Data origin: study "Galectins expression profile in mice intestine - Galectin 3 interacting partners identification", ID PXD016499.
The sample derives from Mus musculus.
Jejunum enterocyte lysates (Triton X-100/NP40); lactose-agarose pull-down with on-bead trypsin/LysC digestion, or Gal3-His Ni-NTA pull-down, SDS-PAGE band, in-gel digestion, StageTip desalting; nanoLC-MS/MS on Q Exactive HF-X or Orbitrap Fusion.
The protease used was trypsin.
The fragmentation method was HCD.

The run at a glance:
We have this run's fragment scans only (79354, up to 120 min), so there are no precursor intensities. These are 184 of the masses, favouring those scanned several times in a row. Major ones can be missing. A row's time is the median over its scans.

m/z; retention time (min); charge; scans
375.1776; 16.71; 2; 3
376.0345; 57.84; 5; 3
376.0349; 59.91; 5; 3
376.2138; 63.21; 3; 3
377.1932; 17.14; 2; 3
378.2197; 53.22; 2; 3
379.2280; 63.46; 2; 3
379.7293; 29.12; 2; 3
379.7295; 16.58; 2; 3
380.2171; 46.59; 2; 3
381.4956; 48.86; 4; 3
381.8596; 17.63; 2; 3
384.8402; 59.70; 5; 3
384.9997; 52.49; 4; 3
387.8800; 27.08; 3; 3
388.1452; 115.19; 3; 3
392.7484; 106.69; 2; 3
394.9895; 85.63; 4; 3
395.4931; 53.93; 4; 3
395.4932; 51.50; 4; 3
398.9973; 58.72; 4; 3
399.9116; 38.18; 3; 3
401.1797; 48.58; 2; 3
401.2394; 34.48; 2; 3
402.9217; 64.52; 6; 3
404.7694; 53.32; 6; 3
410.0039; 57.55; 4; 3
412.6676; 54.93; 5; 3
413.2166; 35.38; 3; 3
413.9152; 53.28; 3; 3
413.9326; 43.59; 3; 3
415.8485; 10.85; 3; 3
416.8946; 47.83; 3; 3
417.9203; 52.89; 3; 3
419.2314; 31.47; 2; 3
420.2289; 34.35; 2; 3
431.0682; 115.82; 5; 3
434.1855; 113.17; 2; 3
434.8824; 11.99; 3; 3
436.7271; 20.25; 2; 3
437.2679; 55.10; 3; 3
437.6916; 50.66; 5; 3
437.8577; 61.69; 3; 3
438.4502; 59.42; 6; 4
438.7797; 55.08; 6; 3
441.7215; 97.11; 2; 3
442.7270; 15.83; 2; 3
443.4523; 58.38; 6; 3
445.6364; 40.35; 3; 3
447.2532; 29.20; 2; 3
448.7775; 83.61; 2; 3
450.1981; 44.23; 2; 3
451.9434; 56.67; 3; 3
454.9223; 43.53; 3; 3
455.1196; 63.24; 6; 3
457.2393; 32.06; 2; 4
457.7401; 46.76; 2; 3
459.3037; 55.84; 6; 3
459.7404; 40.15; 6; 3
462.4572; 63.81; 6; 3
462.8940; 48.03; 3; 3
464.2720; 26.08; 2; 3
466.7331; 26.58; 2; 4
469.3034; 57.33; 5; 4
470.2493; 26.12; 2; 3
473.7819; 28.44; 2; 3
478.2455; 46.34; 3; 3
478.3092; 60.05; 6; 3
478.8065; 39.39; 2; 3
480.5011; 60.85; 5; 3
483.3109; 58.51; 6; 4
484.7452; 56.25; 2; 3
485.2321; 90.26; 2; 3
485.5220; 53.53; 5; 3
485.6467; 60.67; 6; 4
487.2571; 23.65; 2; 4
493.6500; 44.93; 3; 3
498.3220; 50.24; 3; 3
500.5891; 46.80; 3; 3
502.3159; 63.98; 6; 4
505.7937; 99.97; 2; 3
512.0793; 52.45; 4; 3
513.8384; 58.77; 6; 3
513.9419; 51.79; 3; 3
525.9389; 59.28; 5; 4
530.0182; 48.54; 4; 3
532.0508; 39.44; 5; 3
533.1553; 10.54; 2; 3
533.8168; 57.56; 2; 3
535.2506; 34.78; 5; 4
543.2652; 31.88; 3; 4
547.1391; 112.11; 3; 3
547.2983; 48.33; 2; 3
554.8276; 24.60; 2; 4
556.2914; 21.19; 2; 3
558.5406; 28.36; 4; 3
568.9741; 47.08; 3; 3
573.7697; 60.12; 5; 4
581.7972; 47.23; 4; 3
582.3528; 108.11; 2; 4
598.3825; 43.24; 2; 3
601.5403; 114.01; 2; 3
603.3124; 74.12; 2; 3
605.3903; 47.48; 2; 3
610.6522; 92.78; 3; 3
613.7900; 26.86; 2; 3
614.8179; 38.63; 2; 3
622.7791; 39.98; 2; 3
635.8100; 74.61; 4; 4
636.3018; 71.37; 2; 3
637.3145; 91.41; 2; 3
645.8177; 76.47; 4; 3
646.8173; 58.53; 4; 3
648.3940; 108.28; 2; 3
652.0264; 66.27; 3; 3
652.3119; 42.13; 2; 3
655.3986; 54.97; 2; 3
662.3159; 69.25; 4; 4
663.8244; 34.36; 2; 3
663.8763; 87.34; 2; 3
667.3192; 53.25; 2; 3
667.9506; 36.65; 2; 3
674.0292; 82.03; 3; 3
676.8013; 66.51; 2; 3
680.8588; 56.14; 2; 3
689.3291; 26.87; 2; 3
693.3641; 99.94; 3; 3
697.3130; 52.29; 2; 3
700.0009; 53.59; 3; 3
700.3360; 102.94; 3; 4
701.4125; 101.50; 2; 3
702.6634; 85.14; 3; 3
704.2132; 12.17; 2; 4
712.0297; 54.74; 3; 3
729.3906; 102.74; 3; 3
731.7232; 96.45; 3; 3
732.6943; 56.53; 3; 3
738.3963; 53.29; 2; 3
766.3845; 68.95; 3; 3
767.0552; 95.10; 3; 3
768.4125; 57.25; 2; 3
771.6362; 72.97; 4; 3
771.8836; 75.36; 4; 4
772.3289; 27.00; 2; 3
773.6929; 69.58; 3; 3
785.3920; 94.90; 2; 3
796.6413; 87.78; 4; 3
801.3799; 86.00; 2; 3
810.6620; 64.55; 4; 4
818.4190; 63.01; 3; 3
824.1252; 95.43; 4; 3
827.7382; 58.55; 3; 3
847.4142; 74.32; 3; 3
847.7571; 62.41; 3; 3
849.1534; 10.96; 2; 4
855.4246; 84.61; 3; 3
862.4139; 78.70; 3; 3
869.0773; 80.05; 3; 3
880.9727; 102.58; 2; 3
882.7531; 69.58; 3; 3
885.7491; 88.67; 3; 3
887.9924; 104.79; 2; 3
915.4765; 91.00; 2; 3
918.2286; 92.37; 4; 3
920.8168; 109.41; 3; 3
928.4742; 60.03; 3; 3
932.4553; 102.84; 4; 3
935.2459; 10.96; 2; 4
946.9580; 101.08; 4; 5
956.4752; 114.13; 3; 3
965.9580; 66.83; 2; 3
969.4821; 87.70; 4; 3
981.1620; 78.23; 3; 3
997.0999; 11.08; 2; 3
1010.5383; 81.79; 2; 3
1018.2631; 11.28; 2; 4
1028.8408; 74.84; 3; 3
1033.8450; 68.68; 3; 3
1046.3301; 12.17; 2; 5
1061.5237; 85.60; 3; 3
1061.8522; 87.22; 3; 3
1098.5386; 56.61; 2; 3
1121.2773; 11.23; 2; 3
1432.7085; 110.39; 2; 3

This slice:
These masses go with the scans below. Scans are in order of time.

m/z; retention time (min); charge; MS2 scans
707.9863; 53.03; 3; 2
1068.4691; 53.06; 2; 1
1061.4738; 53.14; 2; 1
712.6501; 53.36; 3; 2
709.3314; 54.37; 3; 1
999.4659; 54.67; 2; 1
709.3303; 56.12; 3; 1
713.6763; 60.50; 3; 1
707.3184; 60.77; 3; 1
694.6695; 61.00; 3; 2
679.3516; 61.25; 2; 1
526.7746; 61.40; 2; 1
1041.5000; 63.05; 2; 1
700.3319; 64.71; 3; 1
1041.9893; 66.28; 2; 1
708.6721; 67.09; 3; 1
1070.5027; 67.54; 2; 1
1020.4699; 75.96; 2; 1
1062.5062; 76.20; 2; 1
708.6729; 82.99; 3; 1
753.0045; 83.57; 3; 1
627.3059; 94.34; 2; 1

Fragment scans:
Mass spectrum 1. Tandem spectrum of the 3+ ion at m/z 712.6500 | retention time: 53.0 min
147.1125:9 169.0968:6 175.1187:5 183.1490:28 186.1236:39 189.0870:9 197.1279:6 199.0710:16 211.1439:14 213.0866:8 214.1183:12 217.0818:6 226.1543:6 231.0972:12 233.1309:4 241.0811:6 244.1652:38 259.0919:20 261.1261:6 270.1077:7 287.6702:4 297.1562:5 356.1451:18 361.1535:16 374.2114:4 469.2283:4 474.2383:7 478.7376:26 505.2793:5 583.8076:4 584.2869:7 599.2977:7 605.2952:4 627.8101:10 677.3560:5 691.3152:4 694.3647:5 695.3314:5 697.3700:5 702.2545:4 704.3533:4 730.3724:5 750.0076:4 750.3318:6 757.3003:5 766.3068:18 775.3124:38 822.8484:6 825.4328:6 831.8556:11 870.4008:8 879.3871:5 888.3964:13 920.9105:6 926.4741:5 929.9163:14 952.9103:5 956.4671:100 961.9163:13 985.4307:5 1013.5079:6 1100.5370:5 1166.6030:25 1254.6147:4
Marked peaks: a2 at 186.1236, y15^2 at 775.3124, y15-H2O^2 at 766.3068, b3 at 361.1535, y18-CH4SO^2 at 929.9163, y17^2 at 888.3964, y18^2 at 961.9163, b2 at 214.1183, y16^2 at 831.8556, y1 at 147.1125, y8 at 870.4008, b4 at 474.2383, y16-H2O^2 at 822.8484, y17-H2O^2 at 879.3871, y9 at 985.4307, y18-H2O^2 at 952.9103, b3-CH4SO at 297.1562, precursor-CH4SO^3 at 691.3152, int. M[Oxidation]LL at 374.2114
Possible peptides:
1) NVM[Oxidation]LLPVGSADDGAHSQNEK, carrying a calcium ion in place of two protons (+37.947 Da) at an undetermined site 0.40

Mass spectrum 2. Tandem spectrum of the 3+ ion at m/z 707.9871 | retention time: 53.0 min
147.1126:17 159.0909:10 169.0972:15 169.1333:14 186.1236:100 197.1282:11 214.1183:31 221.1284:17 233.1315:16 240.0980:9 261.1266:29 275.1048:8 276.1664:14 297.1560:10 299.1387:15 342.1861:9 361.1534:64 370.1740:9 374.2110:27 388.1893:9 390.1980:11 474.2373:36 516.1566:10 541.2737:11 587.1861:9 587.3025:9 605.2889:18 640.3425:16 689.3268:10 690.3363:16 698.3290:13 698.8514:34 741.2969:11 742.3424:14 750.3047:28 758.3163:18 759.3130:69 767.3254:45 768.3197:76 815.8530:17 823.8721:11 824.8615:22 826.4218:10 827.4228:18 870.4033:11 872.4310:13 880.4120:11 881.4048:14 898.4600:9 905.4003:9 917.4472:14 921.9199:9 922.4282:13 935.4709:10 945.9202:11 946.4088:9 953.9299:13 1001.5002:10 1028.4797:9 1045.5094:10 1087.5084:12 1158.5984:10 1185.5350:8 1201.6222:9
Marked peaks: a2 at 186.1236, y15^2 at 768.3197, y15-H2O^2 at 759.3130, b3 at 361.1534, b4 at 474.2373, b2 at 214.1183, int. M[Oxidation]L at 261.1266, int. M[Oxidation]LL at 374.2110, y16^2 at 824.8615, y5 at 605.2889, y1 at 147.1126, y16-H2O^2 at 815.8530, int. M[Oxidation]L-CO at 233.1315, int. PV-CO at 169.1333, y17^2 at 881.4048, y6 at 742.3424, int. PV at 197.1282, y18-H2O^2 at 945.9202, y8 at 870.4033, y3 at 390.1980, b3-CH4SO at 297.1560, y18-NH3^2 at 946.4088
Possible peptides:
1) NVM[Oxidation]LLPVGSADDGAHSQNEK with an aluminium ion in place of three protons (+23.958 Da) (unlocalised) 0.40

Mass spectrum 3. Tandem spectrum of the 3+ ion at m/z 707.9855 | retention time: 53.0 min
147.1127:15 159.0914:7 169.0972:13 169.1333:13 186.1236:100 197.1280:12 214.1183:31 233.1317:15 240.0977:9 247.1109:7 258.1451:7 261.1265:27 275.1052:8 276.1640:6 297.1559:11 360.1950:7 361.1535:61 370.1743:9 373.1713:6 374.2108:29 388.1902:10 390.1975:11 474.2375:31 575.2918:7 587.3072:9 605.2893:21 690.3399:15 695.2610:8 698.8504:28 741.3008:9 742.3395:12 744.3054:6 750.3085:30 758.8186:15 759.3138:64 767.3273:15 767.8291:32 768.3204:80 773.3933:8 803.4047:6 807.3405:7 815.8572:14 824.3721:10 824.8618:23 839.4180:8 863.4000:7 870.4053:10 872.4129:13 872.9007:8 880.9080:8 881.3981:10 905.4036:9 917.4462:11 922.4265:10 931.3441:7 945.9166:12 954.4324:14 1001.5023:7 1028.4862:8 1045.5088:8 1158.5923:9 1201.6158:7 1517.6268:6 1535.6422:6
Marked peaks: a2 at 186.1236, y15^2 at 768.3204, y15-H2O^2 at 759.3138, b3 at 361.1535, b2 at 214.1183, b4 at 474.2375, int. M[Oxidation]LL at 374.2108, int. M[Oxidation]L at 261.1265, y16^2 at 824.8618, y5 at 605.2893, int. M[Oxidation]L-CO at 233.1317, y1 at 147.1127, y16-H2O^2 at 815.8572, int. PV-CO at 169.1333, y6 at 742.3395, int. PV at 197.1280, y18-H2O^2 at 945.9166, y3 at 390.1975, b3-CH4SO at 297.1559, y8 at 870.4053, y17^2 at 881.3981, int. VM[Oxidation]L at 360.1950, int. VM[Oxidation] at 247.1109, y2-H2O at 258.1451, y15-H2O at 1517.6268, y3-NH3 at 373.1713
Possible peptides:
1) NVM[Oxidation]LLPVGSADDGAHSQNEK, carrying an aluminium ion in place of three protons (+23.958 Da) at an undetermined site 0.40

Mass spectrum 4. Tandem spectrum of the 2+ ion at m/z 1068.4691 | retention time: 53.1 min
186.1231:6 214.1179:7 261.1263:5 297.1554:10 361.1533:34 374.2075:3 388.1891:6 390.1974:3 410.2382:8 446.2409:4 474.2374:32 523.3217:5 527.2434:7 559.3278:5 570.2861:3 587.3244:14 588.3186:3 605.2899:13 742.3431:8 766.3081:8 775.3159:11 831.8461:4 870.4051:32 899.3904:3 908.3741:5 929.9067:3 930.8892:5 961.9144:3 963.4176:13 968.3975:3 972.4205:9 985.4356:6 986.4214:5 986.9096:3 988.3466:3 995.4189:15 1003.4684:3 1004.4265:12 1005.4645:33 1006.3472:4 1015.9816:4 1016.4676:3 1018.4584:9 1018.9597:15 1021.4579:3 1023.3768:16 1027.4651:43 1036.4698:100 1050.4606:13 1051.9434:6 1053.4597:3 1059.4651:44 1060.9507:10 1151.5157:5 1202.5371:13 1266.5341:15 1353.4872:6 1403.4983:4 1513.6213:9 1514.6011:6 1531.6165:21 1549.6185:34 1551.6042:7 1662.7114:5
Marked peaks: precursor-CH4SO^2 at 1036.4698, precursor-H2O^2 at 1059.4651, y15 at 1549.6185, b3 at 361.1533, b4 at 474.2374, y8 at 870.4051, y15-H2O at 1531.6165, b12 at 1266.5341, b19^2 at 995.4189, b5 at 587.3244, y5 at 605.2899, b12-CH4SO at 1202.5371, y15^2 at 775.3159, b3-CH4SO at 297.1554, b15-H2O at 1513.6213, y6 at 742.3431, y15-H2O^2 at 766.3081, b4-CH4SO at 410.2382, b2 at 214.1179, b15-NH3 at 1514.6011, y9 at 985.4356, y13 at 1353.4872, a2 at 186.1231, b5-CH4SO at 523.3217, int. M[Oxidation]L at 261.1263, b19-H2O^2 at 986.4214, y16 at 1662.7114, b18^2 at 930.8892, a5 at 559.3278, b11 at 1151.5157, a4 at 446.2409, y16^2 at 831.8461, y18^2 at 961.9144, b19-NH3^2 at 986.9096, y3 at 390.1974, int. M[Oxidation]LL at 374.2075, y9-NH3 at 968.3975, b5-NH3 at 570.2861
Possible peptides:
1) NVM[Oxidation]LLPVGSADDGAHSQNEK with a calcium ion in place of two protons (+37.947 Da) (unlocalised) 0.90

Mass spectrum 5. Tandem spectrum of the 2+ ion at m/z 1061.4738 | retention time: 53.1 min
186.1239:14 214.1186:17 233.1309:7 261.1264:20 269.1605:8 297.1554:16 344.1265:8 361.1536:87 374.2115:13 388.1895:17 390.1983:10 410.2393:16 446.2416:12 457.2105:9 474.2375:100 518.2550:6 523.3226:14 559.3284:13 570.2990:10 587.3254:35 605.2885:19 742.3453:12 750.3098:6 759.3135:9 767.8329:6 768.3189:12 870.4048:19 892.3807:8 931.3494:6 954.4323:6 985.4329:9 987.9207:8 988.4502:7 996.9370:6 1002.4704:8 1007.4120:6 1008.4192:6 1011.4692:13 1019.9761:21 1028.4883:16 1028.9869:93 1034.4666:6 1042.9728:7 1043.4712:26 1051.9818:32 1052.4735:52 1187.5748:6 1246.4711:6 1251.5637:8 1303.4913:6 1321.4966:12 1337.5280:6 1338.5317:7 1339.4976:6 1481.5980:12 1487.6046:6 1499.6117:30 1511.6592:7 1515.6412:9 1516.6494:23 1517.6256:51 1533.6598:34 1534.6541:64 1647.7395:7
Against scan 4, this peptide measures about 13.99 Da lighter. Recurring here: that scan's b3, b4, b5, y3, y5, y6, y8 and y9. Shifted by that mass, divided by the ion's charge: scan 4's y13 to 1339.4976, y15^2 to 768.3189.
Marked peaks: b4 at 474.2375, b3 at 361.1536, precursor-H2O^2 at 1052.4735, y15-H2O at 1517.6256, b5 at 587.3254, int. M[Oxidation]L at 261.1264, y8 at 870.4048, y5 at 605.2885, b2 at 214.1186, b3-CH4SO at 297.1554, b4-CH4SO at 410.2393, a2 at 186.1239, b5-CH4SO at 523.3226, a5 at 559.3284, int. M[Oxidation]LL at 374.2115, y6 at 742.3453, y13-H2O at 1321.4966, a4 at 446.2416, y15^2 at 768.3189, b5-NH3 at 570.2990, y3 at 390.1983, y15-H2O^2 at 759.3135, b4-NH3 at 457.2105, y9 at 985.4329, b3-NH3 at 344.1265, int. M[Oxidation]L-CO at 233.1309, y4 at 518.2550, y13 at 1339.4976
Possible peptides:
1) NVM[Oxidation]LLPVGSADDGAHSQNEK with an aluminium ion in place of three protons (+23.958 Da); the site is not settled 0.90

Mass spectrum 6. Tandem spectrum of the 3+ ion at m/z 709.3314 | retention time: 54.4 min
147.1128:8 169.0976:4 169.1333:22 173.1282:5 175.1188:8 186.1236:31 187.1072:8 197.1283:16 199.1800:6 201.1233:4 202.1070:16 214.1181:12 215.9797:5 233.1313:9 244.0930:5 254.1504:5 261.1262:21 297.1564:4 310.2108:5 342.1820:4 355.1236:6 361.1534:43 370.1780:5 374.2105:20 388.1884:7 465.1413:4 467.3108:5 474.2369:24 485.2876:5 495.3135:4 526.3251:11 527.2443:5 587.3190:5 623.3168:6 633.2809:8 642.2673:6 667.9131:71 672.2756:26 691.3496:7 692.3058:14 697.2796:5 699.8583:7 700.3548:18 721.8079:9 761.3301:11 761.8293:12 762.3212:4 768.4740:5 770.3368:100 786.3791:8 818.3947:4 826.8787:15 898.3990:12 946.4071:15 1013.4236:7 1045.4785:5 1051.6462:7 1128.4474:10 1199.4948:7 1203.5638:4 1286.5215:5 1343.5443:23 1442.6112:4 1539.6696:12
Against scan 5, this peptide measures about 4.04 Da heavier. Recurring here: that scan's b2, b3, b4 and b5. Shifted by that mass: that scan's y13 to 1343.5443.
Marked peaks: y6 at 770.3368, b3 at 361.1534, a2 at 186.1236, y13^2 at 672.2756, b4 at 474.2369, y13 at 1343.5443, int. PV-CO at 169.1333, int. M[Oxidation]L at 261.1262, int. M[Oxidation]LL at 374.2105, int. PV at 197.1283, y16^2 at 826.8787, b2 at 214.1181, y15 at 1539.6696, y8 at 898.3990, y15-NH3^2 at 761.8293, y15-H2O^2 at 761.3301, y10 at 1128.4474, int. M[Oxidation]L-CO at 233.1313, y14^2 at 721.8079, y1 at 147.1128, y5 at 633.2809, y9 at 1013.4236, y11 at 1199.4948, b5 at 587.3190, y12 at 1286.5215, int. PVGSAD at 527.2443, int. S[Formyl]Q at 244.0930, int. PVG at 254.1504, int. LPV at 310.2108, b3-CH4SO at 297.1564, y14 at 1442.6112
Possible peptides:
1) NVM[Oxidation]LLPVGSADDGAHS[Formyl]QNEK 0.80

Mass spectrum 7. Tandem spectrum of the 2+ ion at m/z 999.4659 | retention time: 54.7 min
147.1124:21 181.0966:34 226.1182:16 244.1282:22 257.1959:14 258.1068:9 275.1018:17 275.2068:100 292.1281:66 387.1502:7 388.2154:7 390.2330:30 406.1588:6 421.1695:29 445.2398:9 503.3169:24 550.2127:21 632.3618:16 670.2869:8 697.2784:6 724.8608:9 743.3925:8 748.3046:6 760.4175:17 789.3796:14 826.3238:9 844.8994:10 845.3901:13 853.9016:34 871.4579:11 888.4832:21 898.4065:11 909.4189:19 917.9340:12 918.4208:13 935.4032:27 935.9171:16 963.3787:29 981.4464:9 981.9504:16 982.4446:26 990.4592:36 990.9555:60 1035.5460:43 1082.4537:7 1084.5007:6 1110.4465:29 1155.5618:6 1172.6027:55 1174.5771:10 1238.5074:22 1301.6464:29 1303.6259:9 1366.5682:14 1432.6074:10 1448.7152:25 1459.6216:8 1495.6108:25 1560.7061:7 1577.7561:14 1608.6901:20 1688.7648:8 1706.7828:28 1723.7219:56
Marked peaks: y2 at 275.2068, b2 at 292.1281, precursor-NH3^2 at 990.9555, b13 at 1723.7219, y9 at 1172.6027, y8 at 1035.5460, precursor-H2O^2 at 990.4592, y13^2 at 853.9016, y3 at 390.2330, b7 at 963.3787, b3 at 421.1695, y10 at 1301.6464, b8 at 1110.4465, y13 at 1706.7828, y11 at 1448.7152, b11 at 1495.6108, y4 at 503.3169, int. DK at 244.1282, b9 at 1238.5074, b4 at 550.2127, y1 at 147.1124, y7 at 888.4832, b12 at 1608.6901, y14-NH3^2 at 909.4189, b2-NH3 at 275.1018, y6 at 760.4175, y5 at 632.3618, y12^2 at 789.3796, b10 at 1366.5682, y2-H2O at 257.1959, y12 at 1577.7561, y13-NH3^2 at 845.3901, y14^2 at 917.9340, y7-NH3 at 871.4579, y13-H2O^2 at 844.8994, int. QE at 258.1068, b6 at 826.3238, y11^2 at 724.8608, y6-NH3 at 743.3925, int. QEE at 387.1502, a8 at 1082.4537, int. EEF at 406.1588, b11^2 at 748.3046, b5 at 697.2784
Possible peptides:
1) YQEEFEHFQQELDKK 0.99

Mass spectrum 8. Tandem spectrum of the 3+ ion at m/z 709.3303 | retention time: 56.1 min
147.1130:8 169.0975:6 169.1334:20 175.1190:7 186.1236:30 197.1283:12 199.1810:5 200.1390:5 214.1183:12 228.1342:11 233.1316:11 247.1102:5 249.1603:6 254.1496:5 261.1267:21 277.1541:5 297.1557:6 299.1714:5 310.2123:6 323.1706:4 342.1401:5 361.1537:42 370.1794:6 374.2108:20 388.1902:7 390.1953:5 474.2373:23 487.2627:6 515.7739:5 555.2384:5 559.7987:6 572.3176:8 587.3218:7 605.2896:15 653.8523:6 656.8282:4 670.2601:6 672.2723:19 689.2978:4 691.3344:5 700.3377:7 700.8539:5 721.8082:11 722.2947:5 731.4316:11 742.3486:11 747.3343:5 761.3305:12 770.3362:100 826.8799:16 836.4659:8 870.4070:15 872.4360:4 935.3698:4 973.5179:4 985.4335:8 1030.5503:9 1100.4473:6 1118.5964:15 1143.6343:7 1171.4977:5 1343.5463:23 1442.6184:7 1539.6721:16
Against scan 5, this peptide measures about 4.04 Da heavier. Recurring here: that scan's b3, b4, b5, y3, y5, y6, y8 and y9. Moved by the same mass, divided by the ion's charge: scan 5's y13 to 1343.5463, y15^2 to 770.3362.
Marked peaks: y15^2 at 770.3362, b3 at 361.1537, a2 at 186.1236, y13 at 1343.5463, b4 at 474.2373, int. M[Oxidation]L at 261.1267, int. PV-CO at 169.1334, int. M[Oxidation]LL at 374.2108, y13^2 at 672.2723, y16^2 at 826.8799, y15 at 1539.6721, y5 at 605.2896, y8 at 870.4070, y15-H2O^2 at 761.3305, int. PV at 197.1283, b2 at 214.1183, y14^2 at 721.8082, y6 at 742.3486, int. M[Oxidation]L-CO at 233.1316, y9 at 985.4335, y1 at 147.1130, b5 at 587.3218, y14 at 1442.6184, b3-CH4SO at 297.1557, int. LPV at 310.2123, int. PVGS[Formyl]AD at 555.2384, int. PVG at 254.1496, int. VM[Oxidation] at 247.1102, y3 at 390.1953, y11 at 1171.4977
Possible peptides:
1) NVM[Oxidation]LLPVGS[Formyl]ADDGAHSQNEK 0.85

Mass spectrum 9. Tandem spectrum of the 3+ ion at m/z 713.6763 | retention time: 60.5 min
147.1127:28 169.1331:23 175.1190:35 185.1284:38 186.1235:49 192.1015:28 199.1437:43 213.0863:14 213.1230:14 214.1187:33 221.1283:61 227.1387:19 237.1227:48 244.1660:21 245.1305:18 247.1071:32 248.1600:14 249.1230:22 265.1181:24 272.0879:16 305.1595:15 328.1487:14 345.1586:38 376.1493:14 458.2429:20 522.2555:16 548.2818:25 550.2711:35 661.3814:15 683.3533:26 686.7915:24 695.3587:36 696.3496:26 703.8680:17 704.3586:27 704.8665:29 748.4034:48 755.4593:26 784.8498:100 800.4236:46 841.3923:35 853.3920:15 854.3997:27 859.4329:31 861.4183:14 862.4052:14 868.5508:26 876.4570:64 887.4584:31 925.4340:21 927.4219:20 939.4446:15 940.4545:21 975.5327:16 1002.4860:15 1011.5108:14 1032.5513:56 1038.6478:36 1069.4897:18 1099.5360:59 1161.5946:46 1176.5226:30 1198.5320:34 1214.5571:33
Marked peaks: y15^2 at 784.8498, a2 at 186.1235, b3 at 345.1586, y16^2 at 841.3923, b2 at 214.1187, y1 at 147.1127, y13^2 at 686.7915, b4 at 458.2429, y8 at 927.4219
Possible peptides:
1) NVMLLPVGSADDGAH[Carbamidomethyl]SQNEK 0.20
2) NVMLLPVGSADDGAHSQNE[Carbamidomethyl]K 0.15
The site of the modification is ambiguous.

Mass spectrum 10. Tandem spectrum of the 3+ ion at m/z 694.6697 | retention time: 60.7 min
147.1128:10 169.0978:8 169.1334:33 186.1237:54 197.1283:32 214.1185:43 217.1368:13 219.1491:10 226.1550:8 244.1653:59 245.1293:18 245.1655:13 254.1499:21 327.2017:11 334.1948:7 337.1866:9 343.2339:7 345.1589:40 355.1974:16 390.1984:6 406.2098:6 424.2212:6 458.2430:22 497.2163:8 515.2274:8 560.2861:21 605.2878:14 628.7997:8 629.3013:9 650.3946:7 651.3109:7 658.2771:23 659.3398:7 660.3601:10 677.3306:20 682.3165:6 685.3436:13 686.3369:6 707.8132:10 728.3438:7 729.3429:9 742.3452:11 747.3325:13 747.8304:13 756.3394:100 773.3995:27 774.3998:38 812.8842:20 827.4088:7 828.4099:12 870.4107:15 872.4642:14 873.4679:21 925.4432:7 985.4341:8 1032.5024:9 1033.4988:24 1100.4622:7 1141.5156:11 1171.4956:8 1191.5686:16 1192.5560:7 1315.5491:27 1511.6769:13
Relative to scan 5, this peptide measures about 39.95 Da lighter. Shared peaks include that scan's b2, y3, y5, y6, y8 and y9.
Marked peaks: y15^2 at 756.3394, a2 at 186.1237, b2 at 214.1185, b3 at 345.1589, int. PV-CO at 169.1334, int. PV at 197.1283, y13 at 1315.5491, y13^2 at 658.2771, b4 at 458.2430, int. PVG at 254.1499, y16^2 at 812.8842, int. ML at 245.1293, y8 at 870.4107, y5 at 605.2878, y15-NH3^2 at 747.8304, y15-H2O^2 at 747.3325, int. ML-CO at 217.1368, y15 at 1511.6769, y6 at 742.3452, y1 at 147.1128, y14^2 at 707.8132, y9 at 985.4341, y11 at 1171.4956, y10 at 1100.4622, y3 at 390.1984
Possible peptides:
1) NVMLLPVGSADDGAHSQNEK 0.99

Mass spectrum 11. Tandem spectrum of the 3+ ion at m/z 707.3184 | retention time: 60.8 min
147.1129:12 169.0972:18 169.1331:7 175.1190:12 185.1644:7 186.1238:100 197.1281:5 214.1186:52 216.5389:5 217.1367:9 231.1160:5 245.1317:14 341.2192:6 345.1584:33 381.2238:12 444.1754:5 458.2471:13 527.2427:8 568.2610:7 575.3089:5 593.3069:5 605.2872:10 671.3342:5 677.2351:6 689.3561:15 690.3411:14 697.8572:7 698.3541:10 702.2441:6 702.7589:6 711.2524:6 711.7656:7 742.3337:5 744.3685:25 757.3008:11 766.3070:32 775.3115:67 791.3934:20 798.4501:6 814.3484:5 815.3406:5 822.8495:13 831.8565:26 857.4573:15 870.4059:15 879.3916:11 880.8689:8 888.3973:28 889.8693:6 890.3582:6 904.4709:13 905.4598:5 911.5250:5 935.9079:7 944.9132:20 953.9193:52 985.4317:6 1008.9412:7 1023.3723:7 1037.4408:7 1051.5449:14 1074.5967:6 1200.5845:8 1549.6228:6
Marked peaks: a2 at 186.1238, y15^2 at 775.3115, b2 at 214.1186, y18^2 at 953.9193, b3 at 345.1584, y15-H2O^2 at 766.3070, y17^2 at 888.3973, y16^2 at 831.8565, y18-H2O^2 at 944.9132, y8 at 870.4059, int. ML at 245.1317, b4 at 458.2471, y16-H2O^2 at 822.8495, y1 at 147.1129, y17-H2O^2 at 879.3916, y5 at 605.2872, int. ML-CO at 217.1367, int. PV-CO at 169.1331, y9 at 985.4317, y15 at 1549.6228, int. PV at 197.1281, int. VM at 231.1160
Possible peptides:
1) NVMLLPVGSADDGAHSQNEK with a calcium ion in place of two protons (+37.947 Da) (unlocalised) 0.40

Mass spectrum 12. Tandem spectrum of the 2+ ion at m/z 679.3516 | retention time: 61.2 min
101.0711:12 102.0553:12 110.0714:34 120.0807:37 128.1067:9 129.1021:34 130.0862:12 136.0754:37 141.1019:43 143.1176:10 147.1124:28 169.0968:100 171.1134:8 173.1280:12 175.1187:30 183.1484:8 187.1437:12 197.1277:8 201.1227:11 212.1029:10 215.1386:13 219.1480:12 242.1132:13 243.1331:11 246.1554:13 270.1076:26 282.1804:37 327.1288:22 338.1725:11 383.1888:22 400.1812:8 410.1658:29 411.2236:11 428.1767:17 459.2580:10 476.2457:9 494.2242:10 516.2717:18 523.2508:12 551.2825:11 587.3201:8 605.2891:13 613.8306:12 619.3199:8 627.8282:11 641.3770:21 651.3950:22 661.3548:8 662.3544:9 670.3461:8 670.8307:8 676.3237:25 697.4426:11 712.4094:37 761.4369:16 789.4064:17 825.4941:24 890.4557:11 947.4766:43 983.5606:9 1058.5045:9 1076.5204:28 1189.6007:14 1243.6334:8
Marked peaks: b2 at 169.0968, a2 at 141.1019, y9 at 947.4766, b3 at 282.1804, y1 at 175.1187, y10 at 1076.5204, y6 at 676.3237, y7 at 789.4064, y11 at 1189.6007, y5 at 605.2891, y2 at 246.1554, imm. E at 102.0553, b6-H2O at 551.2825, y8 at 890.4557, b4 at 411.2236, y10-H2O at 1058.5045, y4 at 476.2457, precursor-NH3^2 at 670.8307, precursor-H2O^2 at 670.3461
Possible peptides:
1) [Delta:H(2)C(2)]-AALEGTLAETEAR 0.85

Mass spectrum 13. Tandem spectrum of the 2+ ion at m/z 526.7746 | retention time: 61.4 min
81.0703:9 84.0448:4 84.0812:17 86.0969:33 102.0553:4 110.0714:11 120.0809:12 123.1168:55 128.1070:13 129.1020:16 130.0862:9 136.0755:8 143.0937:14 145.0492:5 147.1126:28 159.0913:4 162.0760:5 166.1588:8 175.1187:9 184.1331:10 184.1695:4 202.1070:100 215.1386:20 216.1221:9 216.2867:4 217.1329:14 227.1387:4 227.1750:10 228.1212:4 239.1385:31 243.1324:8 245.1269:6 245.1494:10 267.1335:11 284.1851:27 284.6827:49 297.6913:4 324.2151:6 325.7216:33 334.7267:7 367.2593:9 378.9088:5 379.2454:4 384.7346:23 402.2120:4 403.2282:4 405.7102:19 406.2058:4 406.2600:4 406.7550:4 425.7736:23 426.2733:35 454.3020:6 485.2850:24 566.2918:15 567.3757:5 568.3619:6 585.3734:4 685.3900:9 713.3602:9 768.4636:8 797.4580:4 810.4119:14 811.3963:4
Marked peaks: imm. L/I at 86.0969, a2 at 215.1386, y6^2 at 405.7102, y4 at 566.2918, y6 at 810.4119, imm. F at 120.0809, y1 at 175.1187, y5 at 713.3602, b2 at 243.1324, imm. Y at 136.0755, y3 at 403.2282, imm. E at 102.0553, imm. E-H2O at 84.0448
Possible peptides:
1) LEPFYVER 0.99

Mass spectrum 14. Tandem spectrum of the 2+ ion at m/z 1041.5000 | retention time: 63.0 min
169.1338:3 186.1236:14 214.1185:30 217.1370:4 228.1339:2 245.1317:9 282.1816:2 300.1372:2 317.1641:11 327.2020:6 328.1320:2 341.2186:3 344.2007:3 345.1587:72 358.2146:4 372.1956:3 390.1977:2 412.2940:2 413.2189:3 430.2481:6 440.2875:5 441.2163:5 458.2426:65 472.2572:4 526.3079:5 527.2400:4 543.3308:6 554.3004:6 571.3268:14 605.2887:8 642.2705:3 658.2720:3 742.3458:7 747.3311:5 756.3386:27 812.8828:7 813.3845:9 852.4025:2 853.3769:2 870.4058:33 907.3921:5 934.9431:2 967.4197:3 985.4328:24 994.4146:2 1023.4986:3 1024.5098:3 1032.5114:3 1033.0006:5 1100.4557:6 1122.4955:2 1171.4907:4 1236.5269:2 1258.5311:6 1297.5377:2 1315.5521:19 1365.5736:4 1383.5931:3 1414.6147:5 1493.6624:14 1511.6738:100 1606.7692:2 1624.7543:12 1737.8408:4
Same neutral mass as scan 10, in a different charge state, but 2 min later. Recurring here: that scan's y9, y10, y11, y13, y13^2, y15, y15^2 and y16^2.
Marked peaks: y15 at 1511.6738, b3 at 345.1587, b4 at 458.2426, y8 at 870.4058, b2 at 214.1185, y15^2 at 756.3386, y9 at 985.4328, y13 at 1315.5521, b5 at 571.3268, y15-H2O at 1493.6624, a2 at 186.1236, y16 at 1624.7543, a3 at 317.1641, int. ML at 245.1317, y7 at 813.3845, y5 at 605.2887, y16^2 at 812.8828, y6 at 742.3458, a5 at 543.3308, b5-NH3 at 554.3004, a4 at 430.2481, y12 at 1258.5311, y10 at 1100.4557, y14 at 1414.6147, y15-H2O^2 at 747.3311, b4-NH3 at 441.2163, int. MLL at 358.2146, y11 at 1171.4907, int. ML-CO at 217.1370, y17 at 1737.8408, y13^2 at 658.2720, int. VML at 344.2007, y9-H2O at 967.4197, y3 at 390.1977, y8-H2O at 852.4025, y8-NH3 at 853.3769, b3-NH3 at 328.1320, y13-H2O at 1297.5377, y18^2 at 934.9431
Possible peptides:
1) NVMLLPVGSADDGAHSQNEK 0.99

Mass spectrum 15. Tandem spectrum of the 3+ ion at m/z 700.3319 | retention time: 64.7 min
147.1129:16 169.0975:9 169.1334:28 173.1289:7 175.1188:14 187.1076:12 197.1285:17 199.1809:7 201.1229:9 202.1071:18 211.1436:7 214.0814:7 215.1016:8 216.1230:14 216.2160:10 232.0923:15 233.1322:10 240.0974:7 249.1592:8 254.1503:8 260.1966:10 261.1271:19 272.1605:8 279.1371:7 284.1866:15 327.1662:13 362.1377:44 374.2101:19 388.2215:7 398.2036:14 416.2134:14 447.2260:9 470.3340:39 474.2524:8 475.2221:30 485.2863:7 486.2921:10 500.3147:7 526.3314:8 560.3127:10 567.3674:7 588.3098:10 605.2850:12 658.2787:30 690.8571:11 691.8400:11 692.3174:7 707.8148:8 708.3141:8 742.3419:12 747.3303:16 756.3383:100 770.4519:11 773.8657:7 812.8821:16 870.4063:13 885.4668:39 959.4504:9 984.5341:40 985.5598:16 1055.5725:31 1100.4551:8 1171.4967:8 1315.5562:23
Against scan 10, the neutral mass is about 16.99 Da heavier. The peaks in common include scan 10's y8, y10, y11, y13, y13^2, y14^2, y15^2 and y16^2. Moved by the same mass: scan 10's b3 to 362.1377, b4 to 475.2221.
Marked peaks: y15^2 at 756.3383, b3 at 362.1377, b4 at 475.2221, y13^2 at 658.2787, y13 at 1315.5562, int. M[Oxidation]LL at 374.2101, y1 at 147.1129, y16^2 at 812.8821, y15-H2O^2 at 747.3303, y8 at 870.4063, y6 at 742.3419, y5 at 605.2850, a2 at 187.1076, b5 at 588.3098, a5 at 560.3127, a4 at 447.2260, y10 at 1100.4551, y14^2+i at 708.3141, y14^2 at 707.8148, b2 at 215.1016, int. PVG at 254.1503, y11 at 1171.4967
Possible peptides:
1) N[Deamidated]VM[Oxidation]LLPVGSADDGAHSQNEK 0.98

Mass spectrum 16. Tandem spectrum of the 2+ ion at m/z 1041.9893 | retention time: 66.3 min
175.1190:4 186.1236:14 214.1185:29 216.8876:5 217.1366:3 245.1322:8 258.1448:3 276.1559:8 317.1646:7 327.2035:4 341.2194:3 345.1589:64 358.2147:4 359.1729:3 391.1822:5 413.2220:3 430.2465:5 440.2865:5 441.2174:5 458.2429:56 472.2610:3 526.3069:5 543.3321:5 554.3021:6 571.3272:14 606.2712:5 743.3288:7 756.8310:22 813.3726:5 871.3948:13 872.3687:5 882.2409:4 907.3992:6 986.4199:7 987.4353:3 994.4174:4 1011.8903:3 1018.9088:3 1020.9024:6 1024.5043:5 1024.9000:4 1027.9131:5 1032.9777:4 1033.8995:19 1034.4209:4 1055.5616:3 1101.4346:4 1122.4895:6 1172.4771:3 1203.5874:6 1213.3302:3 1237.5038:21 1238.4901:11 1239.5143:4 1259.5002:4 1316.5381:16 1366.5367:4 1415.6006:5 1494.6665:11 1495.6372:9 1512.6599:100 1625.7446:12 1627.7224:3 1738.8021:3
Relative to scan 10, this peptide measures about 0.98 Da heavier. Recurring here: scan 10's b2, b3 and b4. Moved by the same mass: scan 10's y3 to 391.1822, y5 to 606.2712, y6 to 743.3288, y8 to 871.3948, y9 to 986.4199.
Marked peaks: y15 at 1512.6599, b3 at 345.1589, b4 at 458.2429, b2 at 214.1185, y15^2 at 756.8310, y13 at 1316.5381, a2 at 186.1236, b5 at 571.3272, y8 at 871.3948, y16 at 1625.7446, y15-H2O at 1494.6665, y15-NH3 at 1495.6372, int. ML at 245.1322, y2 at 276.1559, a3 at 317.1646, y6 at 743.3288, y9 at 986.4199, b5-NH3 at 554.3021, y3 at 391.1822, a4 at 430.2465, y16^2 at 813.3726, b4-NH3 at 441.2174, a5 at 543.3321, y5 at 606.2712, y14 at 1415.6006, precursor-H2O^2 at 1032.9777, y12 at 1259.5002, int. MLL at 358.2147, y10 at 1101.4346, int. ML-CO at 217.1366, y17 at 1738.8021, y2-H2O at 258.1448, y11 at 1172.4771
Possible peptides:
1) NVMLLPVGSADDGAHSQN[Deamidated]EK 0.98

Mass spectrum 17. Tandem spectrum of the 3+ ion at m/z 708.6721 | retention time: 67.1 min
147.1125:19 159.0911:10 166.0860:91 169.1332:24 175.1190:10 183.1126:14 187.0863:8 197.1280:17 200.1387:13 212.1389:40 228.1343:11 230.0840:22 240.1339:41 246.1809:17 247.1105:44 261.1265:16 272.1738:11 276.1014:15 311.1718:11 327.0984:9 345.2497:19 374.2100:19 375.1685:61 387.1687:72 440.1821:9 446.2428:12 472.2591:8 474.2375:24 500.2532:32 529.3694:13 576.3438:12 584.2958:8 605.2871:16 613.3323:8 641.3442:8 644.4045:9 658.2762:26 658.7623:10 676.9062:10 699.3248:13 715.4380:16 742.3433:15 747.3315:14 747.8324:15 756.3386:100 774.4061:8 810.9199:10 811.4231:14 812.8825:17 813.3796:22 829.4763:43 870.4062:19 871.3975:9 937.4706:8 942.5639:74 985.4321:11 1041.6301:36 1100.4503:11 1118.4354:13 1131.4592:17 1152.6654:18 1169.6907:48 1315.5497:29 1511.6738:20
Against scan 8, this peptide measures about 1.97 Da lighter. The peaks in common include that scan's y1, y5, y6, y8 and y9.
Marked peaks: y15^2 at 756.3386, b3 at 387.1687, b2 at 240.1339, a2 at 212.1389, b4 at 500.2532, y13 at 1315.5497, y13^2 at 658.2762, y7 at 813.3796, y15 at 1511.6738, y8 at 870.4062, int. M[Oxidation]LL at 374.2100, y1 at 147.1125, y16^2 at 812.8825, y5 at 605.2871, y15-NH3^2 at 747.8324, y6 at 742.3433, y15-H2O^2 at 747.3315, y10 at 1100.4503, y9 at 985.4321, a4 at 472.2591, b5 at 613.3323, y3-NH3^2 at 187.0863
Possible peptides:
1) [Delta:H(2)C(2)]-NVM[Oxidation]LLPVGSADDGAHSQNEK 0.85

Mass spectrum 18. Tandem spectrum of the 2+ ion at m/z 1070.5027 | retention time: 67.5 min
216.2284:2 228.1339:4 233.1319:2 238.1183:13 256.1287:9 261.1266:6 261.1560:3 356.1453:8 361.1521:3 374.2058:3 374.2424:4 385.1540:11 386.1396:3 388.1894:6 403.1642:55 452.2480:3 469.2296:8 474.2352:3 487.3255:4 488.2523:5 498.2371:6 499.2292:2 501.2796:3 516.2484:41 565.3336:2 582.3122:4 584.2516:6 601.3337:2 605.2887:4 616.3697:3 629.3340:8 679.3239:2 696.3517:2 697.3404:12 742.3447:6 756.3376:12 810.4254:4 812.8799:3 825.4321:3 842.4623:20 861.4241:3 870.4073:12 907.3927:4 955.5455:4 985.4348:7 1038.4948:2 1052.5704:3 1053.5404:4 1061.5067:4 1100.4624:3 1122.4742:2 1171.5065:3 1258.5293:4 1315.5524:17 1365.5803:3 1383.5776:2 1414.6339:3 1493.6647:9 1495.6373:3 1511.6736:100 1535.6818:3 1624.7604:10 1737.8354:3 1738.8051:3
Against scan 4, the neutral mass is about 4.07 Da heavier. Recurring here: scan 4's y5, y6, y8 and y9.
Marked peaks: y15 at 1511.6736, b3 at 403.1642, b4 at 516.2484, y13 at 1315.5524, b2-H2O at 238.1183, y8 at 870.4073, y15^2 at 756.3376, b3-H2O at 385.1540, y16 at 1624.7604, b2 at 256.1287, y15-H2O at 1493.6647, b5 at 629.3340, y9 at 985.4348, b4-H2O at 498.2371, y6 at 742.3447, int. M[Oxidation]L at 261.1266, a4 at 488.2523, y5 at 605.2887, a2 at 228.1339, precursor-H2O^2 at 1061.5067, y12 at 1258.5293, y14 at 1414.6339, y10 at 1100.4624, b3-NH3 at 386.1396, y11 at 1171.5065, y17 at 1737.8354, y16^2 at 812.8799, b4-CH4SO at 452.2480, a5 at 601.3337, int. M[Oxidation]L-CO at 233.1319, b5-CH4SO at 565.3336
Possible peptides:
1) [Acetyl]-NVM[Oxidation]LLPVGSADDGAHSQNEK 0.85

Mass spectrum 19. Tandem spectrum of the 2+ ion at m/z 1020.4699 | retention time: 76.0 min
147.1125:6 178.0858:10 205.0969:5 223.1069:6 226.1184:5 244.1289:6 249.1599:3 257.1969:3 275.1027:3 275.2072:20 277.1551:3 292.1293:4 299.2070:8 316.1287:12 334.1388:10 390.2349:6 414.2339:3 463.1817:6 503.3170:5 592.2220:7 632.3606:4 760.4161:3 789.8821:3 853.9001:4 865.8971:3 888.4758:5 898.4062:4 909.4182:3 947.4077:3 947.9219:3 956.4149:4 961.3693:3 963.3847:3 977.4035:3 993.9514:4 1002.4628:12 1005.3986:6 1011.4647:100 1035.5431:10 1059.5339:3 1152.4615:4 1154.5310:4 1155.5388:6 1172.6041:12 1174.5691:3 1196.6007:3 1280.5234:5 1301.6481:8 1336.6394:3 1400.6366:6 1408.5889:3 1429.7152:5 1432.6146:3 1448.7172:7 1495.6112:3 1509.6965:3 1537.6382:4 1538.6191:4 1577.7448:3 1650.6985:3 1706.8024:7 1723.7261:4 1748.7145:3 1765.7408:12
Relative to scan 7, this peptide measures about 42.01 Da heavier. Shared peaks include scan 7's y7, y8, y9, y10, y11, y12, y13 and y13^2. Moved by the same mass: that scan's b2 to 334.1388, b3 to 463.1817, b4 to 592.2220, b7 to 1005.3986, b8 to 1152.4615.
Marked peaks: precursor-H2O^2 at 1011.4647, y2 at 275.2072, y9 at 1172.6041, b2-H2O at 316.1287, b13 at 1765.7408, a1 at 178.0858, y8 at 1035.5431, b2 at 334.1388, y10 at 1301.6481, b4 at 592.2220, y11 at 1448.7172, y13 at 1706.8024, b3 at 463.1817, b7 at 1005.3986, y1 at 147.1125, y3 at 390.2349, int. DK at 244.1289, b9 at 1280.5234, y4 at 503.3170, y7 at 888.4758, b11 at 1537.6382, b8 at 1152.4615, y13^2 at 853.9001, y5 at 632.3606, b14^2 at 947.4077, y6 at 760.4161, b12 at 1650.6985, y14-NH3^2 at 909.4182, y2-H2O at 257.1969, b10 at 1408.5889, a7 at 977.4035, y12 at 1577.7448, b13-NH3 at 1748.7145
Possible peptides:
1) [Acetyl]-YQEEFEHFQQELDKK 0.75

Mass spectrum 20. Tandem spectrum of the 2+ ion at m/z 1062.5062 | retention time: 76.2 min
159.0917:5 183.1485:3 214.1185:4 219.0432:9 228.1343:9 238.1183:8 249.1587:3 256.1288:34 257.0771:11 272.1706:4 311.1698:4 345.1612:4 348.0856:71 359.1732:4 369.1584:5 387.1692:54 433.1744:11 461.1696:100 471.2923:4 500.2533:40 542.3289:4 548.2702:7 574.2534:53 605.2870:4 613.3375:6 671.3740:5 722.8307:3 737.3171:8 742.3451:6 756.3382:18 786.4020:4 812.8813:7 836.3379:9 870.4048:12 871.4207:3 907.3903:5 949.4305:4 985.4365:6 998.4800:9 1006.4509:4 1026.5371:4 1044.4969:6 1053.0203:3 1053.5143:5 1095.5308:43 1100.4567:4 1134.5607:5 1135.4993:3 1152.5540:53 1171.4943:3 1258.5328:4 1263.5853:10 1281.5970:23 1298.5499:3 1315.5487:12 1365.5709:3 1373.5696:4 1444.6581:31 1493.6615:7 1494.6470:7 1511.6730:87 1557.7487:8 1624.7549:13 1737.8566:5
Against scan 18, this peptide measures about 15.99 Da lighter. Recurring here: that scan's y10, y11, y12, y13, y15, y15^2, y16 and y16^2. Moved by the same mass: that scan's b3 to 387.1692, b4 to 500.2533, b5 to 613.3375.
Marked peaks: y15 at 1511.6730, b3 at 387.1692, b4 at 500.2533, b2 at 256.1288, y15^2 at 756.3382, y16 at 1624.7549, y13 at 1315.5487, y8 at 870.4048, a2 at 228.1343, b2-H2O at 238.1183, y15-NH3 at 1494.6470, y15-H2O at 1493.6615, y16^2 at 812.8813, b5 at 613.3375, y6 at 742.3451, y9 at 985.4365, b3-H2O at 369.1584, y12 at 1258.5328, a3 at 359.1732, y5 at 605.2870, y10 at 1100.4567, y11 at 1171.4943
Possible peptides:
1) [Acetyl]-NVMLLPVGSADDGAHSQNEK 0.85

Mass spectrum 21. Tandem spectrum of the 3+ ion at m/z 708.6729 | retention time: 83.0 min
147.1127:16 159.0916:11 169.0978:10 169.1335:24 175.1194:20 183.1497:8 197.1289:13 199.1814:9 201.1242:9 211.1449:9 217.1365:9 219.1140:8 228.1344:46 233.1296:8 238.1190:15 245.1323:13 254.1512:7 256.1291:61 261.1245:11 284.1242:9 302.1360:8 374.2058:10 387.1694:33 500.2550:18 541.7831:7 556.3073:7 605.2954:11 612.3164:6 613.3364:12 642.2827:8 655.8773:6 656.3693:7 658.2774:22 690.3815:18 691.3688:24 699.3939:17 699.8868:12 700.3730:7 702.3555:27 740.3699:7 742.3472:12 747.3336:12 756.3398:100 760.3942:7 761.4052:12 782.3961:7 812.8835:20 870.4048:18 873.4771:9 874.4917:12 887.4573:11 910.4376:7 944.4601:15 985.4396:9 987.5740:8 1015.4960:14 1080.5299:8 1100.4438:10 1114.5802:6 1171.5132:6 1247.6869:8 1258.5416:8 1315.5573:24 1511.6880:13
Same neutral mass as scan 20, in a different charge state, but 7 min later. Shared peaks include scan 20's y9, y10, y11, y12, y13, y15, y15^2 and y16^2.
Marked peaks: y15^2 at 756.3398, b2 at 256.1291, a2 at 228.1344, b3 at 387.1694, y13 at 1315.5573, int. PV-CO at 169.1335, y13^2 at 658.2774, y16^2 at 812.8835, y8 at 870.4048, b4 at 500.2550, y1 at 147.1127, b2-H2O at 238.1190, int. PV at 197.1289, int. ML at 245.1323, y15 at 1511.6880, y15-H2O^2 at 747.3336, b5 at 613.3364, y6 at 742.3472, y5 at 605.2954, y10 at 1100.4438, int. ML-CO at 217.1365, y9 at 985.4396, int. LP at 211.1449, int. LP-CO at 183.1497, y12 at 1258.5416, int. PVG at 254.1512, y11 at 1171.5132
Possible peptides:
1) [Acetyl]-NVMLLPVGSADDGAHSQNEK 0.85

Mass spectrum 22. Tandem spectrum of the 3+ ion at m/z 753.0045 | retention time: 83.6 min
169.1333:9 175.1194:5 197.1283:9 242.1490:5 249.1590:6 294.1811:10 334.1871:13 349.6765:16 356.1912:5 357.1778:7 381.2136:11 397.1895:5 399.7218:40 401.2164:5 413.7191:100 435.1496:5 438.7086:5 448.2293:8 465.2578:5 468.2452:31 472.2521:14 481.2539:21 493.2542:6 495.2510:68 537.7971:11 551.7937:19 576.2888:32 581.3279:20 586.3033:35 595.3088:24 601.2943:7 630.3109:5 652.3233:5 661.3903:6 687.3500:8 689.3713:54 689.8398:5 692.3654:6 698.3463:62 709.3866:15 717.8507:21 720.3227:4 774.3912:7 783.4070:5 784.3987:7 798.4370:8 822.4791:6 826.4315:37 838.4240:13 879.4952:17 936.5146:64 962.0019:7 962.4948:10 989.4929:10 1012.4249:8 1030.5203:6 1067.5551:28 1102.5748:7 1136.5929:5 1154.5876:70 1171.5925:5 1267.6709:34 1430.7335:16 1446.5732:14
Marked peaks: none made
Possible peptides: unidentified

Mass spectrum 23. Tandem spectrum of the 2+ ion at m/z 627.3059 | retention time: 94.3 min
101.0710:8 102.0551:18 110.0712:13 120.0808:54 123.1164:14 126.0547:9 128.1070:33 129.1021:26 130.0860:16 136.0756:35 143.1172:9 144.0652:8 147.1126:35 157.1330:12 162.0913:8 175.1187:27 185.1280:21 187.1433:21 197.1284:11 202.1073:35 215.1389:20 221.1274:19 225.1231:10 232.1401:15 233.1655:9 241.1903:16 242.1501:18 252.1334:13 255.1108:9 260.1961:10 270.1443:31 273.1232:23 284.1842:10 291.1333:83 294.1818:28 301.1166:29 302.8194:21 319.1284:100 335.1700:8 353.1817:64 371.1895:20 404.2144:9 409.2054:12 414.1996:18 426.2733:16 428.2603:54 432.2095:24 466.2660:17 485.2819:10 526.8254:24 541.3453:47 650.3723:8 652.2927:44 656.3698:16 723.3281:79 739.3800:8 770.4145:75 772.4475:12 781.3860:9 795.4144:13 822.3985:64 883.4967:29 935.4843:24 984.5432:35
Marked peaks: b2 at 319.1284, a2 at 291.1333, y7 at 723.3281, y8 at 822.3985, imm. F at 120.0808, y6 at 652.2927, y1 at 147.1126, b2-H2O at 301.1166, y2 at 294.1818, y1-H2O at 129.1021, y9 at 935.4843, b3 at 432.2095, imm. E at 102.0551, b3-H2O at 414.1996, y1-NH3 at 130.0860, y3 at 409.2054, a3 at 404.2144, a1 at 144.0652
Possible peptides:
1) [Acetyl]-EFLVAGGEDFK 0.70

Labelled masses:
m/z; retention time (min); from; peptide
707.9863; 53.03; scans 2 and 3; NVM[Oxidation]LLPVGSADDGAHSQNEK and an aluminium ion in place of three protons (+23.958 Da), position not fixed by the fragments (only a guess)
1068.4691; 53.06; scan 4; NVM[Oxidation]LLPVGSADDGAHSQNEK + a calcium ion in place of two protons (+37.947 Da) (site open)
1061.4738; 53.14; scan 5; NVM[Oxidation]LLPVGSADDGAHSQNEK, carrying an aluminium ion in place of three protons (+23.958 Da) at an undetermined site
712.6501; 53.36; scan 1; NVM[Oxidation]LLPVGSADDGAHSQNEK with a calcium ion in place of two protons (+37.947 Da); the site is not settled (only a guess)
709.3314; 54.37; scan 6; NVM[Oxidation]LLPVGSADDGAHS[Formyl]QNEK (uncertain)
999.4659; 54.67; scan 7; YQEEFEHFQQELDKK
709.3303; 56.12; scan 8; NVM[Oxidation]LLPVGS[Formyl]ADDGAHSQNEK
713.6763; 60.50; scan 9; NVMLLPVGSADDGAH[Carbamidomethyl]SQNEK (only a guess)
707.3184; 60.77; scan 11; NVMLLPVGSADDGAHSQNEK plus a calcium ion in place of two protons (+37.947 Da), site not determined (only a guess)
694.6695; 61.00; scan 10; NVMLLPVGSADDGAHSQNEK
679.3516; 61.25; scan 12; [Delta:H(2)C(2)]-AALEGTLAETEAR
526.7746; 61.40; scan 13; LEPFYVER
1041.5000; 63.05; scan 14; NVMLLPVGSADDGAHSQNEK
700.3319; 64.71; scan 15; N[Deamidated]VM[Oxidation]LLPVGSADDGAHSQNEK
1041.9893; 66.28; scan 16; NVMLLPVGSADDGAHSQN[Deamidated]EK
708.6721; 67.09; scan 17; [Delta:H(2)C(2)]-NVM[Oxidation]LLPVGSADDGAHSQNEK
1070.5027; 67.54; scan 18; [Acetyl]-NVM[Oxidation]LLPVGSADDGAHSQNEK
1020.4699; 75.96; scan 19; [Acetyl]-YQEEFEHFQQELDKK (uncertain)
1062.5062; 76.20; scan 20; [Acetyl]-NVMLLPVGSADDGAHSQNEK
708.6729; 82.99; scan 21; [Acetyl]-NVMLLPVGSADDGAHSQNEK
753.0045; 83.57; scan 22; unassigned
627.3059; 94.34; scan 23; [Acetyl]-EFLVAGGEDFK (uncertain)